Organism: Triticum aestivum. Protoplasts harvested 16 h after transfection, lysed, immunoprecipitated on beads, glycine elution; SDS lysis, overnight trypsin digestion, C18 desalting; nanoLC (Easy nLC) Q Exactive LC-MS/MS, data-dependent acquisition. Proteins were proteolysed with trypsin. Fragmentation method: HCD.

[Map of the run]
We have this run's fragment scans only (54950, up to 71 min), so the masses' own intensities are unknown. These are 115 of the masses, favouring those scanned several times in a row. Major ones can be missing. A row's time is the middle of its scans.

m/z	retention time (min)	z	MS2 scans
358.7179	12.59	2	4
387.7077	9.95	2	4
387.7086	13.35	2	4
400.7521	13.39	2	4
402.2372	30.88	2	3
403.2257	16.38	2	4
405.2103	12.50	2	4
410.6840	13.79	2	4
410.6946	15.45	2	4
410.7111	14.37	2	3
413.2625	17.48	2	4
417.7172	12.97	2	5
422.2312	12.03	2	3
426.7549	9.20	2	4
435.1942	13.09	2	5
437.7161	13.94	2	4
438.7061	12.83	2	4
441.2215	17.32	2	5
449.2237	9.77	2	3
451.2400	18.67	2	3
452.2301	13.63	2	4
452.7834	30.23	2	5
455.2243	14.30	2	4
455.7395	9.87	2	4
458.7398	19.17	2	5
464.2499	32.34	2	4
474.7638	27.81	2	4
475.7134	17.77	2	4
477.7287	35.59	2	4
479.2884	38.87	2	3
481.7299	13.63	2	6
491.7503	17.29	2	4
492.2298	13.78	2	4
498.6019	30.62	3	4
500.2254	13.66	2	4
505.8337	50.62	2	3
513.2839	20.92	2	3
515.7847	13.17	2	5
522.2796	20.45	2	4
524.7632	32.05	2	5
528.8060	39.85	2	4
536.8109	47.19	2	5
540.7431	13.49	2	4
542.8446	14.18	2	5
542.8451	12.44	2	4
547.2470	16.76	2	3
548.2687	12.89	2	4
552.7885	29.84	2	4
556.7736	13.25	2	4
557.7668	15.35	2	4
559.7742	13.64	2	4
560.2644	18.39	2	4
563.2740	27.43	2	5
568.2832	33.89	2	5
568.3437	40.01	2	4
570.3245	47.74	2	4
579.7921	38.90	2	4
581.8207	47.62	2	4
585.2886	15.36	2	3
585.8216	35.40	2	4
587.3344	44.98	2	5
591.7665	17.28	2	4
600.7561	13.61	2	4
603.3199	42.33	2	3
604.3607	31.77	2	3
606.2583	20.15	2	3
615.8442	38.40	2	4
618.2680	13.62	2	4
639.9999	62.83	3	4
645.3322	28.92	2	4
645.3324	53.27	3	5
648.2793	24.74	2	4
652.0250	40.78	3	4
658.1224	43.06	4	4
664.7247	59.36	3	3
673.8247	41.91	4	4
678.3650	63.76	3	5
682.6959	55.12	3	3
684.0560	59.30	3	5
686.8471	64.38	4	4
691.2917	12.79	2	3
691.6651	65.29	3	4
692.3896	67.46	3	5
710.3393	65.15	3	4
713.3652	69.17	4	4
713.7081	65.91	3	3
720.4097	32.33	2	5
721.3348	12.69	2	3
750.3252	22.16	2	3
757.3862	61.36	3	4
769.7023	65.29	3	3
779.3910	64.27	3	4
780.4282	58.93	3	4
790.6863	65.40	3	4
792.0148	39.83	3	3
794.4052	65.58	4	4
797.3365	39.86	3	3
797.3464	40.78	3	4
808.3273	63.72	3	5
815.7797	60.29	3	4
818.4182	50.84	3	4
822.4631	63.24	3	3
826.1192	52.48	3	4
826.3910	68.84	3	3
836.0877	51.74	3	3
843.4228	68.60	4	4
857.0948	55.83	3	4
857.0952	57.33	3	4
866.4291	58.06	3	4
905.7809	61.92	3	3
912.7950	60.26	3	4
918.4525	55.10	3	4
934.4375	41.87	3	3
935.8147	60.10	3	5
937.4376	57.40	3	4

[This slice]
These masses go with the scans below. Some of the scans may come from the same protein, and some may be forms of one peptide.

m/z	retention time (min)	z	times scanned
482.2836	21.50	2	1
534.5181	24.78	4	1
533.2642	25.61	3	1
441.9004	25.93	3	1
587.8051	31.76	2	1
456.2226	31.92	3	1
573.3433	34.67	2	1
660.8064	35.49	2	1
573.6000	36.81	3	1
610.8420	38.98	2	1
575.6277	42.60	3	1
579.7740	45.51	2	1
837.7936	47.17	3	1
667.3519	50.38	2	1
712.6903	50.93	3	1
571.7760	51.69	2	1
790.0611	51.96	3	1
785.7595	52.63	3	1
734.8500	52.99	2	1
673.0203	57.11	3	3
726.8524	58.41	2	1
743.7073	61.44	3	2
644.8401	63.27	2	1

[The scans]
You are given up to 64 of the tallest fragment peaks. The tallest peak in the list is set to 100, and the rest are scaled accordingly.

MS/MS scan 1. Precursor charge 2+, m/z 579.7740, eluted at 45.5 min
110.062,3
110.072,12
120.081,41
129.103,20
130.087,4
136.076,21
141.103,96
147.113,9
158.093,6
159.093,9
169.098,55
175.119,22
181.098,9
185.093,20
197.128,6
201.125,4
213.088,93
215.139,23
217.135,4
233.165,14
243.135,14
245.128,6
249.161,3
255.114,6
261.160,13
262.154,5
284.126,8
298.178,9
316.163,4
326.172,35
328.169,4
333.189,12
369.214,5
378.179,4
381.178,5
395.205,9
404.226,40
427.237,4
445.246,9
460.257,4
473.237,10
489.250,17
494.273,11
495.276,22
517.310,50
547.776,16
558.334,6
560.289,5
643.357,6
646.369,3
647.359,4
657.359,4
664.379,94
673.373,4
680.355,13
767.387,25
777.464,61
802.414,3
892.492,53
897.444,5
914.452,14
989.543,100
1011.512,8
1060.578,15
Ranking:
  M(+15.99)PFSWVYGR, 90%
Protein: Acyl-[acyl-carrier-protein] desaturase (A0A3B6ENR3)
Marked peaks:
ion	m/z
y1 +R	175.119
y3 +YG	395.205
y4 +V	494.273
y5 +W	680.355
y6 +S	767.387
y7 +F	914.452
y8 +P	1011.512
y1-NH3	158.093
y3-NH3	378.179
b2-CH4SO	181.098
b3-CH4SO	328.169
precursor-CH4SO^2+	547.776
imm F	120.081
imm Y	136.076
imm W	159.093

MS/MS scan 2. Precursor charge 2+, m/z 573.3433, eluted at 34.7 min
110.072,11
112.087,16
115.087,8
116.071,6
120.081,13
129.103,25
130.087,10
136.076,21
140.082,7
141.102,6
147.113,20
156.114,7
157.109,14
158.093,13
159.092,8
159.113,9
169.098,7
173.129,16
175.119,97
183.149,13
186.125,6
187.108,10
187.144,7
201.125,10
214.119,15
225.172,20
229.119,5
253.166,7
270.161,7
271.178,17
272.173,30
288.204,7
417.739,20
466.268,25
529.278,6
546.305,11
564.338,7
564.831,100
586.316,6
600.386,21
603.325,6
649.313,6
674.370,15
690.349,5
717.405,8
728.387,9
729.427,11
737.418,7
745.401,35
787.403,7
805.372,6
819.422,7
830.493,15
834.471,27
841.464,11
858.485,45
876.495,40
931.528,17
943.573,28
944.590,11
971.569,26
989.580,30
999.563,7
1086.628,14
Ranking:
  RIFEGAALLR, 99%
Protein: 30S ribosomal protein S4, chloroplastic (LOC123187860, W5C5U5)
Marked peaks:
ion	m/z
y1 +R	175.119
y2 +L	288.204
y6	600.386
y7 +E	729.427
y8 +F	876.495
y9 +I	989.580
b4	546.305
b5 +G	603.325
b6 +A	674.370
b7 +A	745.401
b8 +L	858.485
b9 +L	971.569
y1-H2O	157.109
y1-NH3	158.093
y2-NH3	271.178
b2-NH3	253.166
b4-NH3	529.278
b8-NH3	841.464
a7	717.405
a8	830.493
a9	943.573
precursor-H2O^2+	564.338
precursor-NH3^2+	564.831
imm R-NH3	112.087
imm F	120.081

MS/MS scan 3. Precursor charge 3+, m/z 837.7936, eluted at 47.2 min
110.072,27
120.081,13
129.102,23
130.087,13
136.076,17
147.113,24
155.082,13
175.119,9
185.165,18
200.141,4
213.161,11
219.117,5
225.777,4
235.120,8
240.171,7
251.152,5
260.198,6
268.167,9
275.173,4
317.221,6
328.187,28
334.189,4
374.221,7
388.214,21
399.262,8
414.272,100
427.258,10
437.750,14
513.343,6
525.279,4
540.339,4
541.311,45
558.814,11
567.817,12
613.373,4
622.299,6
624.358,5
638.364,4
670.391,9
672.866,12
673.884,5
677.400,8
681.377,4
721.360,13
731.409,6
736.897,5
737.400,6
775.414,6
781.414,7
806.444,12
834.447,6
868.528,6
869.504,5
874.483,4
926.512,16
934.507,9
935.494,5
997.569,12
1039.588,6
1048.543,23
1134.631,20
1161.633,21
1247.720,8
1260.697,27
Ranking:
  RIGVDPHVIELDQLGAQGPQLQK, 99%
Protein: Glutaredoxin domain-containing protein (LOC123164196, A0A1D6D173)
Marked peaks:
ion	m/z
y1 +K	147.113
y2 +Q	275.173
y5 +PQL	613.373
y6 +G	670.391
y9 +GAQ	926.512
y10 +L	1039.588
b5	541.311
b6 +P	638.364
b7 +H	775.414
b7^2+	388.214
b8 +V	874.483
b8^2+	437.750
b10^2+ +IE	558.814
b12^2+ +LD	672.866
b13^2+ +Q	736.897
y1-H2O	129.102
y1-NH3	130.087
y7-NH3	781.414
int(PHV)	334.189
imm H	110.072
b13^2+ M+1	737.400

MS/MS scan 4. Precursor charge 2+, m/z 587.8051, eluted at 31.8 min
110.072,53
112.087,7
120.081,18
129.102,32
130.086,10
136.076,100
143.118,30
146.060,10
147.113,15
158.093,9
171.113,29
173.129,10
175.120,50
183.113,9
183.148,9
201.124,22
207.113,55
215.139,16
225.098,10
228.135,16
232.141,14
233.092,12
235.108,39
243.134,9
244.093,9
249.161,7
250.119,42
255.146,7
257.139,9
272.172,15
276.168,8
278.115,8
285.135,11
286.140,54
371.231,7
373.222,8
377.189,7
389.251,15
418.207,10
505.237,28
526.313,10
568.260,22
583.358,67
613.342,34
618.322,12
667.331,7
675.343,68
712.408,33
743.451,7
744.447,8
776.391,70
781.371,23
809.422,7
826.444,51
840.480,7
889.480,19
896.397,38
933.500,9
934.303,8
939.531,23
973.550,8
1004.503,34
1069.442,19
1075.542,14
Ranking:
  VADLTGLSGEGR, 99%
Protein: a variant or close relative of Acyl-[acyl-carrier-protein] desaturase (A0A3B6ENR3)
Marked peaks:
ion	m/z
y1 +R	175.120
y2 +G	232.141
y4 +GE	418.207
y5 +S	505.237
y6 +L	618.322
y7 +G	675.343
y8 +T	776.391
y9 +L	889.480
y10 +D	1004.503
y11 +A	1075.542
b2 +VA	171.113
b3 +D	286.140
y1-NH3	158.093
a2	143.118
int(GEG)	244.093
imm R-NH3	112.087
Likely interfering peptide: HFEM(+15.99)EDELVSHITR/3 at m/z 586.94, with y2 276.168, b2 285.135, y3 389.251, y4 526.313, y5 613.342, y6 712.408

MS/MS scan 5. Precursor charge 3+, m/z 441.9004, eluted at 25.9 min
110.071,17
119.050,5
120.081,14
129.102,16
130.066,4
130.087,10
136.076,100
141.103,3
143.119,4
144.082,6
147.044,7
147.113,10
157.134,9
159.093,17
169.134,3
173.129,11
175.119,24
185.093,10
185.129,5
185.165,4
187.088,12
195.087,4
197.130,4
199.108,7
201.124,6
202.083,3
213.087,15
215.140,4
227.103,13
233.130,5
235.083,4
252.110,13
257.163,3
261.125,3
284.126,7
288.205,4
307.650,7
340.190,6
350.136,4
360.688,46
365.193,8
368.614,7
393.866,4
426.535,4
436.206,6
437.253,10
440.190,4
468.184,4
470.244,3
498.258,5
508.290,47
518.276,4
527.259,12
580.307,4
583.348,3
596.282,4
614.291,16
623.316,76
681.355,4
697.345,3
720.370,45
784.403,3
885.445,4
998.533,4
Ranking:
  VPELTGLSGEGHK, 90%
Protein: Acyl-[acyl-carrier-protein] desaturase (A0A3B6ENR3)
Marked peaks:
ion	m/z
y1 +K	147.113
y4 +EGH	470.244
y5 +G	527.259
y6 +S	614.291
y6^2+	307.650
y8 +GL	784.403
y9 +T	885.445
y10 +L	998.533
b2 +VP	197.130
y1-H2O	129.102
y1-NH3	130.087
y6-H2O	596.282
a2	169.134
imm H	110.071

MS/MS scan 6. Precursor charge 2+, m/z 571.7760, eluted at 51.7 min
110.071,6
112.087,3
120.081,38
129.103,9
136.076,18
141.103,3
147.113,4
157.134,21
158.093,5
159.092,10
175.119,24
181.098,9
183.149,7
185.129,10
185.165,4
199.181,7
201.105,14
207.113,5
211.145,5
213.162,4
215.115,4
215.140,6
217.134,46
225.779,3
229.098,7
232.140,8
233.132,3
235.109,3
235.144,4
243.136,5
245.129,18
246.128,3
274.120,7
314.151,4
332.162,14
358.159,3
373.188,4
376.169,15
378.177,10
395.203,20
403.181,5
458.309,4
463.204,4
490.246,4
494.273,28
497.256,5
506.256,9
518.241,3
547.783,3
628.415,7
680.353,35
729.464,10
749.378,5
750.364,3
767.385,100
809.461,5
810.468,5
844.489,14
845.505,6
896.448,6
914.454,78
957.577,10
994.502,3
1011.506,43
Against scan 1, this peptide measures about 16.00 Da lighter. Recurring here: that scan's y1, y3, y4, y5, y6, y7 and y8.
Ranking:
  MPFSWVYGR, 99%
Protein: Acyl-[acyl-carrier-protein] desaturase (A0A3B6ENR3)
Marked peaks:
ion	m/z
y1 +R	175.119
y2 +G	232.140
y3 +Y	395.203
y4 +V	494.273
y5 +W	680.353
y6 +S	767.385
y7 +F	914.454
y8 +P	1011.506
y8^2+	506.256
b2 +MP	229.098
b3 +F	376.169
b4 +S	463.204
y1-NH3	158.093
y2-NH3	215.115
y3-NH3	378.177
y6-H2O	749.378
y6-NH3	750.364
y7-H2O	896.448
y8-H2O^2+	497.256
b3-H2O	358.159
a2	201.105
int(FS-CO)	207.113
int(PF-CO)	217.134
int(FS)	235.109
int(PF)	245.129
int(SW)	274.120
int(PFS-H2O)	314.151
int(PFS)	332.162
int(SWV)	373.188
int(PFSW)	518.241
imm R-NH3	112.087
imm F	120.081
imm Y	136.076
imm W	159.092

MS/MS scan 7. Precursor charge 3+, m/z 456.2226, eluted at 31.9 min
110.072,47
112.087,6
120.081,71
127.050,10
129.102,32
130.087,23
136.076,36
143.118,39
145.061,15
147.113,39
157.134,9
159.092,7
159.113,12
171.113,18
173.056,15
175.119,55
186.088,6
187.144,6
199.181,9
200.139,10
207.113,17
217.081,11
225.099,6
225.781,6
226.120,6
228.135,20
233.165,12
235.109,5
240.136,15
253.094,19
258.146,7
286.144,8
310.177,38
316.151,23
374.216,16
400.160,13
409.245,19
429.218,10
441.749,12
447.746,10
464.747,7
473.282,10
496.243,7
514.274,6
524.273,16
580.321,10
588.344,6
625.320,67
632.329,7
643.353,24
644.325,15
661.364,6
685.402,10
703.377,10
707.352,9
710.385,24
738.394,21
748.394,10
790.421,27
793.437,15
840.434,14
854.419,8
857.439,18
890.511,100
Ranking:
  LFDHFSM(+15.99)VAQR, 99%
Protein: Acyl-[acyl-carrier-protein] desaturase (A0A3B6ENR3)
Marked peaks:
ion	m/z
y1 +R	175.119
y3 +AQ	374.216
y4 +V	473.282
y6 +SM(+15.99)	707.352
y7 +F	854.419
y8^2+ +H	496.243
y6-CH4SO	643.353
y7-CH4SO	790.421
a2	233.165
imm H	110.072
imm R-NH3	112.087
imm F	120.081

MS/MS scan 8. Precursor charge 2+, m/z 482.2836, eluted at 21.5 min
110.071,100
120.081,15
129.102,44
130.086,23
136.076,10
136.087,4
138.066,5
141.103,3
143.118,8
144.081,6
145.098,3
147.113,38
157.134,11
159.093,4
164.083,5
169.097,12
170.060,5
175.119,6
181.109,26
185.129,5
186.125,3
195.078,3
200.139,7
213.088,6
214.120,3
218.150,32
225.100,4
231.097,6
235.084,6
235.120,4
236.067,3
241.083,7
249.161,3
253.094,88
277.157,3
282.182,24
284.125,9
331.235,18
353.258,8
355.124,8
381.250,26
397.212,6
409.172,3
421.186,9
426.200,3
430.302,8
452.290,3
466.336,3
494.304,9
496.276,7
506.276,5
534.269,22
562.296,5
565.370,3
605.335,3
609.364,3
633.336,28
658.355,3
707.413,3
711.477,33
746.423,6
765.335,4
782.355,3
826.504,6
Ranking:
  HDPAIVLAK, 99%
Protein: Protein disulfide-isomerase (PDI, P52589)
Marked peaks:
ion	m/z
y1 +K	147.113
y2 +A	218.150
y3 +L	331.235
y4 +V	430.302
y7 +PAI	711.477
y8 +D	826.504
b2 +HD	253.094
b4 +PA	421.186
b5 +I	534.269
b6 +V	633.336
b7 +L	746.423
y1-H2O	129.102
y1-NH3	130.086
y2-H2O	200.139
b2-H2O	235.084
a2	225.100
a5	506.276
int(PA-CO)	141.103
int(AI-CO)	157.134
int(PA)	169.097
int(AI)	185.129
int(DP)	213.088
int(PAI)	282.182
int(DPA)	284.125
int(PAIV)	381.250
int(DPAI)	397.212
int(PAIVLA)	565.370
imm H	110.071

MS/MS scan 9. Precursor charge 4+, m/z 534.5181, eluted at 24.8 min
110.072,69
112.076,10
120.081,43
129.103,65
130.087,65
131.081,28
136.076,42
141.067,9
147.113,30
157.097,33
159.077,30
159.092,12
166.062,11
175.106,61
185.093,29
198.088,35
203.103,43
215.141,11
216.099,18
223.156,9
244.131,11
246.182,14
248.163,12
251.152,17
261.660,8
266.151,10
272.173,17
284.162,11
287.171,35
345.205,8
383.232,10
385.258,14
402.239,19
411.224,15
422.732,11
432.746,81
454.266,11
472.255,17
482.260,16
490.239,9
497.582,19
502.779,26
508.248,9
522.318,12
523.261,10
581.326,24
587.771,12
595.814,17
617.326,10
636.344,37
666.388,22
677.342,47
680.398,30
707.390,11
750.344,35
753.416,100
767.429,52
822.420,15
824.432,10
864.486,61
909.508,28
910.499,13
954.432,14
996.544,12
Ranking:
  LRSDYDFGHTVHANHLPR, 90%
Protein: Protein disulfide-isomerase (PDI, P52589)
Marked peaks:
ion	m/z
y2 +PR	272.173
y3 +L	385.258
y4 +H	522.318
y4^2+	261.660
y6 +AN	707.390
y7^2+ +H	422.732
b4	472.255
b6 +YD	750.344
b8 +FG	954.432
b10-H2O^2+	587.771
imm H	110.072
imm F	120.081
imm Y	136.076

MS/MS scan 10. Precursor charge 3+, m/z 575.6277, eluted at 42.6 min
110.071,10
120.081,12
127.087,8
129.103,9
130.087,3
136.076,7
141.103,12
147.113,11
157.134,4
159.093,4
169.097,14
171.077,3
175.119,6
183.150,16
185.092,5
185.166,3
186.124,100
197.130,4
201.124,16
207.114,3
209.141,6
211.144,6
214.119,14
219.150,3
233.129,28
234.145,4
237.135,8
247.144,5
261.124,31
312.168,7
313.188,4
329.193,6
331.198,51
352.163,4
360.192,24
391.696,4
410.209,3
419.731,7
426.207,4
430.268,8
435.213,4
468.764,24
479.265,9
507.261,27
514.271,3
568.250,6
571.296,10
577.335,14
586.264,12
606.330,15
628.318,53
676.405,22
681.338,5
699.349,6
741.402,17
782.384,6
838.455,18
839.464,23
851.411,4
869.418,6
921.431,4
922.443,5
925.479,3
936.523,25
Ranking:
  HVDFSLTSPLGGGQPGR, 99%
Protein: 30S ribosomal protein S4, chloroplastic (LOC123187860, W5C5U5)
Marked peaks:
ion	m/z
y1 +R	175.119
y3 +PG	329.193
y5 +GQ	514.271
y6 +G	571.296
y7 +G	628.318
y8 +L	741.402
y9 +P	838.455
y9^2+	419.731
y10 +S	925.479
b2 +HV	237.135
b3 +D	352.163
b5 +FS	586.264
b6 +L	699.349
y3-NH3	312.168
b5-H2O	568.250
b6-H2O	681.338
b7-H2O	782.384
b7-H2O^2+	391.696
b8-H2O	869.418
b8-H2O^2+	435.213
a2	209.141
imm H	110.071
imm F	120.081

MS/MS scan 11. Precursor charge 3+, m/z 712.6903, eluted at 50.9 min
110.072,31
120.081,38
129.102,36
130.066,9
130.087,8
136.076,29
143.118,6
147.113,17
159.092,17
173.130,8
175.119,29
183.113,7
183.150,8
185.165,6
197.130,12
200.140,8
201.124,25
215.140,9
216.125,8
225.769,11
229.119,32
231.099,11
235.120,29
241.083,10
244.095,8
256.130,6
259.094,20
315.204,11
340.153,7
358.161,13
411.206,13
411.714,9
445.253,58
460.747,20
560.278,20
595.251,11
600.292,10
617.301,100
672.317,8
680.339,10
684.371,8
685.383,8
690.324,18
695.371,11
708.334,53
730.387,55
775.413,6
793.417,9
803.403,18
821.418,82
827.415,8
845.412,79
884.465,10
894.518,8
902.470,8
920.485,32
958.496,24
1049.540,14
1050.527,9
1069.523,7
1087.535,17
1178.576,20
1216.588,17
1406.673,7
Ranking:
  HPSADSLLVEEIDLGDGNVR, 99%
Protein: tRNA-binding domain-containing protein (CFC21_048552, A0A9R1G1G1)
Marked peaks:
ion	m/z
y1 +R	175.119
y4 +GNV	445.253
y5 +D	560.278
y6 +G	617.301
y7 +L	730.387
y8 +D	845.412
y9 +I	958.496
y10 +E	1087.535
y11 +E	1216.588
b2 +HP	235.120
b6	595.251
b7 +L	708.334
b8 +L	821.418
b9 +V	920.485
b9^2+	460.747
b11 +EE	1178.576
b13 +ID	1406.673
y10-H2O	1069.523
b7-H2O	690.324
b8-H2O	803.403
b9-H2O	902.470
a7	680.339
a8	793.417
int(SL-CO)	173.130
int(SL-H2O)	183.113
int(SL)	201.124
int(VE)	229.119
int(EE-CO)	231.099
int(EE-H2O)	241.083
int(PSA)	256.130
int(EE)	259.094
int(VEE-H2O)	340.153
int(VEE)	358.161
imm H	110.072

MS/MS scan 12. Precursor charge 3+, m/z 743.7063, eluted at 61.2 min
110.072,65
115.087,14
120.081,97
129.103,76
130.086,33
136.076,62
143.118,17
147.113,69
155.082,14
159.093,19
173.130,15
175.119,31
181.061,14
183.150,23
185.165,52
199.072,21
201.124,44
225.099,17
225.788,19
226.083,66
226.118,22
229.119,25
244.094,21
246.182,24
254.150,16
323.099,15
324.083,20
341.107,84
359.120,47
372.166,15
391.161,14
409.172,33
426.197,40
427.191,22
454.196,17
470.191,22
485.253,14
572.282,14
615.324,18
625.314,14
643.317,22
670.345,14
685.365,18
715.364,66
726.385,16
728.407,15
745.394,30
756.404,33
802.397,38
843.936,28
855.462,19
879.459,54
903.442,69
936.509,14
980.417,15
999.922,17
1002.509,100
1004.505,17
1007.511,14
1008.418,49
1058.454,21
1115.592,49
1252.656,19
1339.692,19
Ranking:
  ENDIASLFSHIVTSPQDEVK, 99%
Protein: tRNA-binding domain-containing protein (CFC21_048552, A0A9R1G1G1)
Marked peaks:
ion	m/z
y1 +K	147.113
y2 +V	246.182
y6	715.364
y7 +S	802.397
y8 +T	903.442
y9 +V	1002.509
y10 +I	1115.592
y11 +H	1252.656
y12 +S	1339.692
y12^2+	670.345
y15^2+ +SLF	843.936
y16^2+ +A	879.459
b2 +EN	244.094
b3 +D	359.120
y1-H2O	129.103
y1-NH3	130.086
b2-H2O	226.083
b3-H2O	341.107
b4-H2O	454.196
int(SL-CO)	173.130
int(SL)	201.124
int(SH)	225.099
int(PQ)	226.118
int(DI)	229.119
int(FSH)	372.166
int(PQDE)	470.191
int(LFSH)	485.253
imm H	110.072
imm F	120.081

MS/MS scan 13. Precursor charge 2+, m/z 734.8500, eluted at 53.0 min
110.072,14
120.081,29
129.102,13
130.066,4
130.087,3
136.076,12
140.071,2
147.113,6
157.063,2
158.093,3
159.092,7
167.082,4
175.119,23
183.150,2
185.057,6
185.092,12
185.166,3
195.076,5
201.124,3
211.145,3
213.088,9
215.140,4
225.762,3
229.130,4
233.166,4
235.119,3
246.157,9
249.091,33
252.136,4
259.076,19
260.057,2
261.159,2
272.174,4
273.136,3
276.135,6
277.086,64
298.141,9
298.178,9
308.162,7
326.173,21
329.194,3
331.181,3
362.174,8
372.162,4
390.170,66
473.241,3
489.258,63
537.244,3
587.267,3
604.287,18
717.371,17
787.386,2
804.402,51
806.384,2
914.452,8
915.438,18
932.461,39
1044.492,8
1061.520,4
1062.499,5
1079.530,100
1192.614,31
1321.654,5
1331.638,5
Ranking:
  M(+15.99)EIFQSLDGWAR, 99%
Protein: Acyl-[acyl-carrier-protein] desaturase (A0A3B6ENR3)
Marked peaks:
ion	m/z
y1 +R	175.119
y2 +A	246.157
y4 +GW	489.258
y5 +D	604.287
y6 +L	717.371
y7 +S	804.402
y8 +Q	932.461
y9 +F	1079.530
y10 +I	1192.614
y11 +E	1321.654
b2 +M(+15.99)E	277.086
b3 +I	390.170
b4 +F	537.244
y1-NH3	158.093
y2-NH3	229.130
y8-H2O	914.452
y8-NH3	915.438
y9-H2O	1061.520
y9-NH3	1062.499
b2-CH4SO	213.088
b2-H2O	259.076
b3-CH4SO	326.173
b3-H2O	372.162
b4-CH4SO	473.241
a2	249.091
a3	362.174
int(SL)	201.124
int(IF-CO)	233.166
int(IF)	261.159
int(FQ)	276.135
imm F	120.081
imm W	159.092

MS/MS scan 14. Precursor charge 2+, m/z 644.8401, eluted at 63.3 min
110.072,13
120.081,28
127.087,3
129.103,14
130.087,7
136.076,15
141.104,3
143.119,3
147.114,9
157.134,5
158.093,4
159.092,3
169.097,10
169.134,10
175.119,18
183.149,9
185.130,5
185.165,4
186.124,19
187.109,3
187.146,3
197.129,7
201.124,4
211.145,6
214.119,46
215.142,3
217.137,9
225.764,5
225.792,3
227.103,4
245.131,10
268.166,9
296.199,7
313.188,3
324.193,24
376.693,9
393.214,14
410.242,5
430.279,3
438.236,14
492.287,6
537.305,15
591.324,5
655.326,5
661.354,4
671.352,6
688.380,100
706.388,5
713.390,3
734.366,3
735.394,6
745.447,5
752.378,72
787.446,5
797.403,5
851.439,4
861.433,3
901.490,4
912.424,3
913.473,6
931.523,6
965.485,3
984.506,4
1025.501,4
Ranking:
  (-17.03)-QIVNVPSFM(+15.99)VR, 99%
Protein: a variant or close relative of 30S ribosomal protein S4, chloroplastic (LOC123187860, W5C5U5)
Marked peaks:
ion	m/z
y1 +R	175.119
y5	655.326
y6 +P	752.378
y6^2+	376.693
y7 +V	851.439
y8 +N	965.485
b3 +(-17.03)-QIV	324.193
b4 +N	438.236
b5 +V	537.305
y1-NH3	158.093
y5-CH4SO	591.324
y6-CH4SO	688.380
y6-H2O	734.366
y7-CH4SO	787.446
y8-CH4SO	901.490
a2	197.129
a3	296.199
a4	410.242
int(VNV)	313.188
imm F	120.081

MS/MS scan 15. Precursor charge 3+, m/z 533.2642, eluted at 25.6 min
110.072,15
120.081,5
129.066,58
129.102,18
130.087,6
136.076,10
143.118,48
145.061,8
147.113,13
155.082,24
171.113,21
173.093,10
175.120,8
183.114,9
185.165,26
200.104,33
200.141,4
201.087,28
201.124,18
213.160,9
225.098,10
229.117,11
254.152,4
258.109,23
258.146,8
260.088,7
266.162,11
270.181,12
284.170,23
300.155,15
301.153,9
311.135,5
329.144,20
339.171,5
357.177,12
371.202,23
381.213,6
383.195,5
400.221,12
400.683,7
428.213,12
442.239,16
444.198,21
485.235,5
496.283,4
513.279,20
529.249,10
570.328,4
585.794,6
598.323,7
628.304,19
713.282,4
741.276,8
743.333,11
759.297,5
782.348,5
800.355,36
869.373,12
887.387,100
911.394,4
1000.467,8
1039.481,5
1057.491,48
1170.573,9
Ranking:
  AGAEVIGISGDDAASHK, 99%
Protein: Peroxiredoxin Q, chloroplastic (PRX1, Q5S1S6)
Marked peaks:
ion	m/z
y1 +K	147.113
y2 +H	284.170
y3 +S	371.202
y4 +A	442.239
y5 +A	513.279
y6 +D	628.304
y7 +D	743.333
y8 +G	800.355
y8^2+	400.683
y9 +S	887.387
y9^2+	444.198
y10 +I	1000.467
y11 +G	1057.491
y11^2+	529.249
y12 +I	1170.573
y12^2+	585.794
b2 +AG	129.066
b3 +A	200.104
b4 +E	329.144
b5 +V	428.213
b7 +IG	598.323
y1-H2O	129.102
y1-NH3	130.087
y2-H2O	266.162
y8-H2O	782.348
y9-H2O	869.373
y11-H2O	1039.481
b4-H2O	311.135
a4	301.153
a5	400.221
a7	570.328
int(IG-CO)	143.118
int(SG)	145.061
int(IG)	171.113
int(AE-CO)	173.093
int(IS-H2O)	183.114
int(VI-CO)	185.165
int(AE)	201.087
int(IS)	201.124
int(VI)	213.160
int(SH)	225.098
int(EV)	229.117
int(GAE)	258.109
int(GIS)	258.146
int(SGD)	260.088
int(VIG)	270.181
int(AEV)	300.155
int(GAEV)	357.177
imm H	110.072

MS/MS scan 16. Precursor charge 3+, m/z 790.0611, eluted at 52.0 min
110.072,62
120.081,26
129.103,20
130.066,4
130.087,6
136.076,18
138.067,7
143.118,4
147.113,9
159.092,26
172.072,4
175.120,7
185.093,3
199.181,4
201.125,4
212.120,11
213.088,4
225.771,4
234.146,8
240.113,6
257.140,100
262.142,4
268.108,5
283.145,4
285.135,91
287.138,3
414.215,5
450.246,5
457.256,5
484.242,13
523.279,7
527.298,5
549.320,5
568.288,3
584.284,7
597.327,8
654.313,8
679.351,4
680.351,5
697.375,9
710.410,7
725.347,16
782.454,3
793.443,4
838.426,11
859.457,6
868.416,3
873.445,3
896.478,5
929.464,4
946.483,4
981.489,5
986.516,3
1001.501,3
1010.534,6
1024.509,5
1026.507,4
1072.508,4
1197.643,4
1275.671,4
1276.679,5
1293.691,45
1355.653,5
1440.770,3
Ranking:
  VVNHVYFSPDGQWLASASFDK as its M+1 isotope, 90%
Protein: NLE domain-containing protein (LOC123150001, A0A3B5Z5U2)
Marked peaks:
ion	m/z
y1 +K	147.113
y2 +D	262.142
y6	654.313
y7 +A	725.347
y8 +L	838.426
y9 +W	1024.509
b4	450.246
b5 +V	549.320
b7 +YF	859.457
b8 +S	946.483
y1-H2O	129.103
y1-NH3	130.087
y4-NH3^2+	240.113
b8-NH3	929.464
b9-NH3	1026.507
imm H	110.072
imm F	120.081
imm Y	136.076
imm W	159.092

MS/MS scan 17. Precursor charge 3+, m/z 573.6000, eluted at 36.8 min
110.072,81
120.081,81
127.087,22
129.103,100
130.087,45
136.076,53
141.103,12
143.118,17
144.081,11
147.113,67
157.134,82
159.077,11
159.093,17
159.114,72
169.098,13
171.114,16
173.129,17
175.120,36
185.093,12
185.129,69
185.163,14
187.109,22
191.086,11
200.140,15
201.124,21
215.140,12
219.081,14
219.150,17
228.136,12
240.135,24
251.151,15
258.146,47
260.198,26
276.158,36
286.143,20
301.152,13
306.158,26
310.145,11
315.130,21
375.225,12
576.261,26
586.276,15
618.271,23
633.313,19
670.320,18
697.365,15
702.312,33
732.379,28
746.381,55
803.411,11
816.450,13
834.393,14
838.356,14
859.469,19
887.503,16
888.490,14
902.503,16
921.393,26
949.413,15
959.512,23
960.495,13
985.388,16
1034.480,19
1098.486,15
Ranking:
  IAMPAHLM(+15.99)FDGQDEK, 99%
Protein: Acyl-[acyl-carrier-protein] desaturase (A0A3B6ENR3)
Marked peaks:
ion	m/z
y1 +K	147.113
y2 +E	276.158
y5 +GQD	576.261
y7 +FD	838.356
y8 +M(+15.99)	985.388
y9 +L	1098.486
y10^2+ +H	618.271
y12^2+ +PA	702.312
b2 +IA	185.129
y1-H2O	129.103
y1-NH3	130.087
y2-H2O	258.146
y8-CH4SO	921.393
y9-CH4SO	1034.480
y10-CH4SO^2+	586.276
y12-CH4SO^2+	670.320
a2	157.134
int(PAH)	306.158
imm H	110.072
imm F	120.081

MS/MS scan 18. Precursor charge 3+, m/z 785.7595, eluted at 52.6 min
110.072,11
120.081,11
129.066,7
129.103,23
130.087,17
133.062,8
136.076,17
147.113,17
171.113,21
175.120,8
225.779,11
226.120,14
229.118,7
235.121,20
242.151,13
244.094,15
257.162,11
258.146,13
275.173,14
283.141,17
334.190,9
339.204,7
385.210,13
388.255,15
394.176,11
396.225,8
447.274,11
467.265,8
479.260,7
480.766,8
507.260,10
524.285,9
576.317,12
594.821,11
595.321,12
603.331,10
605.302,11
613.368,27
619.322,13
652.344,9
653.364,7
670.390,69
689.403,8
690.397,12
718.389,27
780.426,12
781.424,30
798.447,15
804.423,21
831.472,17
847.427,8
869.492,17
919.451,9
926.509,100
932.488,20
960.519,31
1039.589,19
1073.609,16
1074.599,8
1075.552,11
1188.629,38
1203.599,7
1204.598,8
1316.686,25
Relative to scan 3, this peptide measures about 156.10 Da lighter. Shared peaks include that scan's y1, y2, y5, y6, y9 and y10. Moved by the same mass, divided by the ion's charge: that scan's b5 to 385.210 (b4 here), b7 to 619.322 (b6 here), b8 to 718.389 (b7 here), b10^2+ to 480.766 (b9^2+ here), b12^2+ to 594.821 (b11^2+ here).
Ranking:
  IGVDPHVIELDQLGAQGPQLQK, 99%
Protein: Glutaredoxin domain-containing protein (LOC123164196, A0A1D6D173)
Marked peaks:
ion	m/z
y1 +K	147.113
y2 +Q	275.173
y3 +L	388.255
y5 +PQ	613.368
y6 +G	670.390
y7 +Q	798.447
y8 +A	869.492
y9 +G	926.509
y10 +L	1039.589
b2 +IG	171.113
b4 +VD	385.210
b6 +PH	619.322
b7 +V	718.389
b8 +I	831.472
b9 +E	960.519
b9^2+	480.766
b10 +L	1073.609
b11 +D	1188.629
b11^2+	594.821
b12 +Q	1316.686
y1-H2O	129.103
y1-NH3	130.087
y2-H2O	257.162
y2-NH3	258.146
y6-NH3	653.364
y7-NH3	781.424
a7	690.397
int(GA)	129.066
int(PQ)	226.120
int(LD)	229.118
int(PH)	235.121
int(QL)	242.151
int(DQ)	244.094
int(QGP)	283.141
int(PHV)	334.190
int(PQL)	339.204
int(GPQL)	396.225
int(PHVI)	447.274
int(PQLQ)	467.265
int(HVIE)	479.260
int(PHVIE)	576.317
int(PHVIEL)	689.403
imm H	110.072
b11^2+ M+1	595.321

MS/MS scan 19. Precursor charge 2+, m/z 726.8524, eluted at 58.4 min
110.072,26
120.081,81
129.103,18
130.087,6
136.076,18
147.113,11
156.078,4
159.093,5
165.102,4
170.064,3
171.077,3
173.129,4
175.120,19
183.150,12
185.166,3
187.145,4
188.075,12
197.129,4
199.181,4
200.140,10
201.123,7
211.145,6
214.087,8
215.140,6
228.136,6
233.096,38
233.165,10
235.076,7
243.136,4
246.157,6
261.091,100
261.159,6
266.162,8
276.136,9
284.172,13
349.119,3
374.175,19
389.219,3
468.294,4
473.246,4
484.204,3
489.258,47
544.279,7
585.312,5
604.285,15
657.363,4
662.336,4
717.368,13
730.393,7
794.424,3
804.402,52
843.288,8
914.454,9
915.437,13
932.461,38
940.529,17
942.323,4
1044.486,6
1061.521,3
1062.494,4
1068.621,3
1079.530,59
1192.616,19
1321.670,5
Relative to scan 13, this peptide measures about 16.00 Da lighter. Recurring here: scan 13's y2, y4, y5, y6, y7, y8, y9 and y10. Shifted by that mass: scan 13's b2 to 261.091, b3 to 374.175.
Ranking:
  MEIFQSLDGWAR, 99%
Protein: Acyl-[acyl-carrier-protein] desaturase (A0A3B6ENR3)
Marked peaks:
ion	m/z
y1 +R	175.120
y2 +A	246.157
y4 +GW	489.258
y5 +D	604.285
y6 +L	717.368
y7 +S	804.402
y8 +Q	932.461
y9 +F	1079.530
y10 +I	1192.616
b2 +ME	261.091
b3 +I	374.175
y8-H2O	914.454
y8-NH3	915.437
y9-H2O	1061.521
y9-NH3	1062.494
a2	233.096
int(SL-CO)	173.129
int(SL)	201.123
int(EI-CO)	215.140
int(IF-CO)	233.165
int(EI)	243.136
int(IF)	261.159
int(FQ)	276.136
int(IFQ)	389.219
imm F	120.081
imm W	159.093
Likely interfering peptide: M(+15.99)SNYDTDVFM(+15.99)PLFDAIHK/3 at m/z 726.00, with y1 147.113, b2 235.076, y2 284.172, b3 349.119, y4 468.294, y6 730.393, b7 843.288, y8 940.529

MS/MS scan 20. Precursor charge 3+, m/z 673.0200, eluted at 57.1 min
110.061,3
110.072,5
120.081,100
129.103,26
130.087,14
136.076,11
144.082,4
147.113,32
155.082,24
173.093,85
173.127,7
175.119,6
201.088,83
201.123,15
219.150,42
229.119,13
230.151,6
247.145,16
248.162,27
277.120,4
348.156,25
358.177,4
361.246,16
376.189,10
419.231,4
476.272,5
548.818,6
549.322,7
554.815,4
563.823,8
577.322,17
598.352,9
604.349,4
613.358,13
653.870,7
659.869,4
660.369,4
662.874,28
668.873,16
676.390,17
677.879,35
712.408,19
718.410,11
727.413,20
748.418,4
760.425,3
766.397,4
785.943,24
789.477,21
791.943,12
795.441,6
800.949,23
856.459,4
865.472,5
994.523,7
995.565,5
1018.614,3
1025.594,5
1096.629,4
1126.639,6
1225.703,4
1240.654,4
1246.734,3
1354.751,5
Ranking: no peptide assigned

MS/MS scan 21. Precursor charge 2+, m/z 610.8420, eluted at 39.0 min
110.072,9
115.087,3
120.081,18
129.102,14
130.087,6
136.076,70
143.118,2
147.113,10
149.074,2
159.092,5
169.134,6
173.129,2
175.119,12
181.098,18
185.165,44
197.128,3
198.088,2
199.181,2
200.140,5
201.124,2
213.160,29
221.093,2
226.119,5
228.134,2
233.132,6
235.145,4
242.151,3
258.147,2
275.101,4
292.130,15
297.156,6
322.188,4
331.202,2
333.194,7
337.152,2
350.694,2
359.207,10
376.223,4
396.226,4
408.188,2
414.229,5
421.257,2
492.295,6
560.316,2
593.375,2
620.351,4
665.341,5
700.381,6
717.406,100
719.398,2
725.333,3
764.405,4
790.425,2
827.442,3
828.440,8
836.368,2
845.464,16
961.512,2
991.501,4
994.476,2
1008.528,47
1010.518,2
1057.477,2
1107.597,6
Ranking:
  IVYQPQAVFR, 99%
Protein: NLE domain-containing protein (LOC123150001, A0A3B5Z5U2)
Marked peaks:
ion	m/z
y1 +R	175.119
y2 +F	322.188
y3 +V	421.257
y4 +A	492.295
y5 +Q	620.351
y6 +P	717.406
y6^2+	359.207
y7 +Q	845.464
y8 +Y	1008.528
y9 +V	1107.597
b2 +IV	213.160
b3 +Y	376.223
y6-NH3	700.381
y6-NH3^2+	350.694
y7-NH3	828.440
y8-NH3	991.501
a2	185.165
int(QP)	226.119
int(YQ)	292.130
int(PQA)	297.156
int(PQAV)	396.226
imm F	120.081
imm Y	136.076

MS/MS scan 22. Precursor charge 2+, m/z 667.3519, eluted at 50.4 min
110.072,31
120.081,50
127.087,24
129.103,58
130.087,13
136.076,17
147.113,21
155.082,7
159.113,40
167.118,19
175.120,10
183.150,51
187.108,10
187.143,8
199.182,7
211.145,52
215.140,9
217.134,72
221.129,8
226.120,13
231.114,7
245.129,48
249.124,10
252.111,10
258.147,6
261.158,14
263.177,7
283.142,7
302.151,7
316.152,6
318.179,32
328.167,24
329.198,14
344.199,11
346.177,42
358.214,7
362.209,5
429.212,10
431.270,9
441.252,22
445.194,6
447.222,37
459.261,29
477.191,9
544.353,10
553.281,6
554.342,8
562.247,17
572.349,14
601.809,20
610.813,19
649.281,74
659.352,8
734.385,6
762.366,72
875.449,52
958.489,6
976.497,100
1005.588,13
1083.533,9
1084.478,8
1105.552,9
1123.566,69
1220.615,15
Ranking:
  LPFTLLSDEGNK, 99%
Protein: Peroxiredoxin Q, chloroplastic (PRX1, Q5S1S6)
Marked peaks:
ion	m/z
y1 +K	147.113
y2 +N	261.158
y3 +G	318.179
y4 +E	447.222
y5 +D	562.247
y6 +S	649.281
y7 +L	762.366
y8 +L	875.449
y9 +T	976.497
y10 +F	1123.566
y11 +P	1220.615
y11^2+	610.813
b2 +LP	211.145
b3 +F	358.214
b4 +T	459.261
b5 +L	572.349
y1-H2O	129.103
y1-NH3	130.087
y4-H2O	429.212
y9-H2O	958.489
y10-H2O	1105.552
y10-H2O^2+	553.281
y11-H2O^2+	601.809
b4-H2O	441.252
a2	183.150
a4	431.270
a5	544.353
int(TL-CO)	187.143
int(TL)	215.140
int(PF-CO)	217.134
int(FT-CO)	221.129
int(FT-H2O)	231.114
int(PF)	245.129
int(FT)	249.124
int(LSD)	316.152
int(PFT-H2O)	328.167
int(FTL-H2O)	344.199
int(PFT)	346.177
int(FTL)	362.209
int(LSDE)	445.194
imm F	120.081

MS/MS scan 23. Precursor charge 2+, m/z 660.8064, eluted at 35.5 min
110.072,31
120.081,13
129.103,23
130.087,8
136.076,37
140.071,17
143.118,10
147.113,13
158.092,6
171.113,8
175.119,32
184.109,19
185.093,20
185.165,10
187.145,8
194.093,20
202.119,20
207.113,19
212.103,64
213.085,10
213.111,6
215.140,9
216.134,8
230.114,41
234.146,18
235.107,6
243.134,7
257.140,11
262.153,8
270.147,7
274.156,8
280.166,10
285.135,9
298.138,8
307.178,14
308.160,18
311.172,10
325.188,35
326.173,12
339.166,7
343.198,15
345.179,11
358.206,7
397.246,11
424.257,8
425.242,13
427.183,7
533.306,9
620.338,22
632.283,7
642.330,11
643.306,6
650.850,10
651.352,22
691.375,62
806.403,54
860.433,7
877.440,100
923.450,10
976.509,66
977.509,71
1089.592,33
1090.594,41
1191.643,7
Ranking:
  AYYGAVEEFSGK, 90%
Protein: Protein disulfide-isomerase (PDI, P52589)
Marked peaks:
ion	m/z
y1 +K	147.113
y9	923.450
b2 +AY	235.107
y1-H2O	129.103
y1-NH3	130.087
a2	207.113
imm F	120.081
imm Y	136.076
Likely interfering peptide: QTIVADASSALSR/2 at m/z 659.85, with y1 175.119, b2 230.114, y2 262.153, b3 343.198, y5 533.306, y6 620.338, y7 691.375, y8 806.403, y9 877.440, y10 976.509, y11 1089.592

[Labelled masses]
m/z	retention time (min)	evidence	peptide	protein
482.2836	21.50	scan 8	HDPAIVLAK	PDI
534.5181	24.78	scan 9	LRSDYDFGHTVHANHLPR	PDI
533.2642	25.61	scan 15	AGAEVIGISGDDAASHK	PRX1
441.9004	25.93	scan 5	VPELTGLSGEGHK	Acyl-[acyl-carrier-protein] desaturase (A0A3B6ENR3)
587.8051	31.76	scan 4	VADLTGLSGEGR	a variant or close relative of Acyl-[acyl-carrier-protein] desaturase (A0A3B6ENR3)
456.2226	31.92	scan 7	LFDHFSM(+15.99)VAQR	Acyl-[acyl-carrier-protein] desaturase (A0A3B6ENR3)
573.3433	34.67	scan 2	RIFEGAALLR	30S ribosomal protein S4, chloroplastic (W5C5U5)
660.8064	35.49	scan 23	AYYGAVEEFSGK	PDI
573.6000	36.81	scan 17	IAMPAHLM(+15.99)FDGQDEK	Acyl-[acyl-carrier-protein] desaturase (A0A3B6ENR3)
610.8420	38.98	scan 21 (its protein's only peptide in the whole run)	IVYQPQAVFR	NLE domain-containing protein (A0A3B5Z5U2) (rests on one peptide)
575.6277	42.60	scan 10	HVDFSLTSPLGGGQPGR	30S ribosomal protein S4, chloroplastic (W5C5U5)
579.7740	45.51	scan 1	M(+15.99)PFSWVYGR	Acyl-[acyl-carrier-protein] desaturase (A0A3B6ENR3)
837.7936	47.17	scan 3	RIGVDPHVIELDQLGAQGPQLQK	Glutaredoxin domain-containing protein (A0A1D6D173)
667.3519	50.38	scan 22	LPFTLLSDEGNK	PRX1
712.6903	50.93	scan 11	HPSADSLLVEEIDLGDGNVR	tRNA-binding domain-containing protein (A0A9R1G1G1)
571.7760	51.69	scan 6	MPFSWVYGR	Acyl-[acyl-carrier-protein] desaturase (A0A3B6ENR3)
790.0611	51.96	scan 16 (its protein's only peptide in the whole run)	VVNHVYFSPDGQWLASASFDK as its M+1 isotope	NLE domain-containing protein (A0A3B5Z5U2) (rests on one peptide)
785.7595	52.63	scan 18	IGVDPHVIELDQLGAQGPQLQK	Glutaredoxin domain-containing protein (A0A1D6D173)
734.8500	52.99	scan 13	M(+15.99)EIFQSLDGWAR	Acyl-[acyl-carrier-protein] desaturase (A0A3B6ENR3)
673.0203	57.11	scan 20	not assigned	-
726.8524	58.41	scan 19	MEIFQSLDGWAR	Acyl-[acyl-carrier-protein] desaturase (A0A3B6ENR3)
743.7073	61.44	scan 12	ENDIASLFSHIVTSPQDEVK	tRNA-binding domain-containing protein (A0A9R1G1G1)
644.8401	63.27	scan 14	(-17.03)-QIVNVPSFM(+15.99)VR	a variant or close relative of 30S ribosomal protein S4, chloroplastic (W5C5U5)

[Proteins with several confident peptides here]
- Scans 1, 4, 5, 6, 7, 13, 17 and 19: 6 peptides of Acyl-[acyl-carrier-protein] desaturase (A0A3B6ENR3) or of its close relatives.
- Scans 2, 10 and 14: 3 peptides of 30S ribosomal protein S4, chloroplastic (LOC123187860, W5C5U5) or of its close relatives.
- Scans 3 and 18: 2 peptides of Glutaredoxin domain-containing protein (LOC123164196, A0A1D6D173). These scans cover residues 92-114 of its 170 residues.
- Scans 8, 9 and 23: 3 peptides of Protein disulfide-isomerase (PDI, P52589). These scans cover residues 88-96, 194-211 and 295-306 of its 515 residues.
- Scans 11 and 12: 2 peptides of tRNA-binding domain-containing protein (CFC21_048552, A0A9R1G1G1). These scans cover residues 36-55 and 262-281 of its 616 residues.
- Scans 15 and 22: 2 peptides of Peroxiredoxin Q, chloroplastic (PRX1, Q5S1S6). These scans cover residues 129-145 and 153-164 of its 217 residues.
- Scans 16 and 21: 2 peptides of NLE domain-containing protein (LOC123150001, A0A3B5Z5U2). These scans cover residues 87-96 and 365-385 of its 476 residues.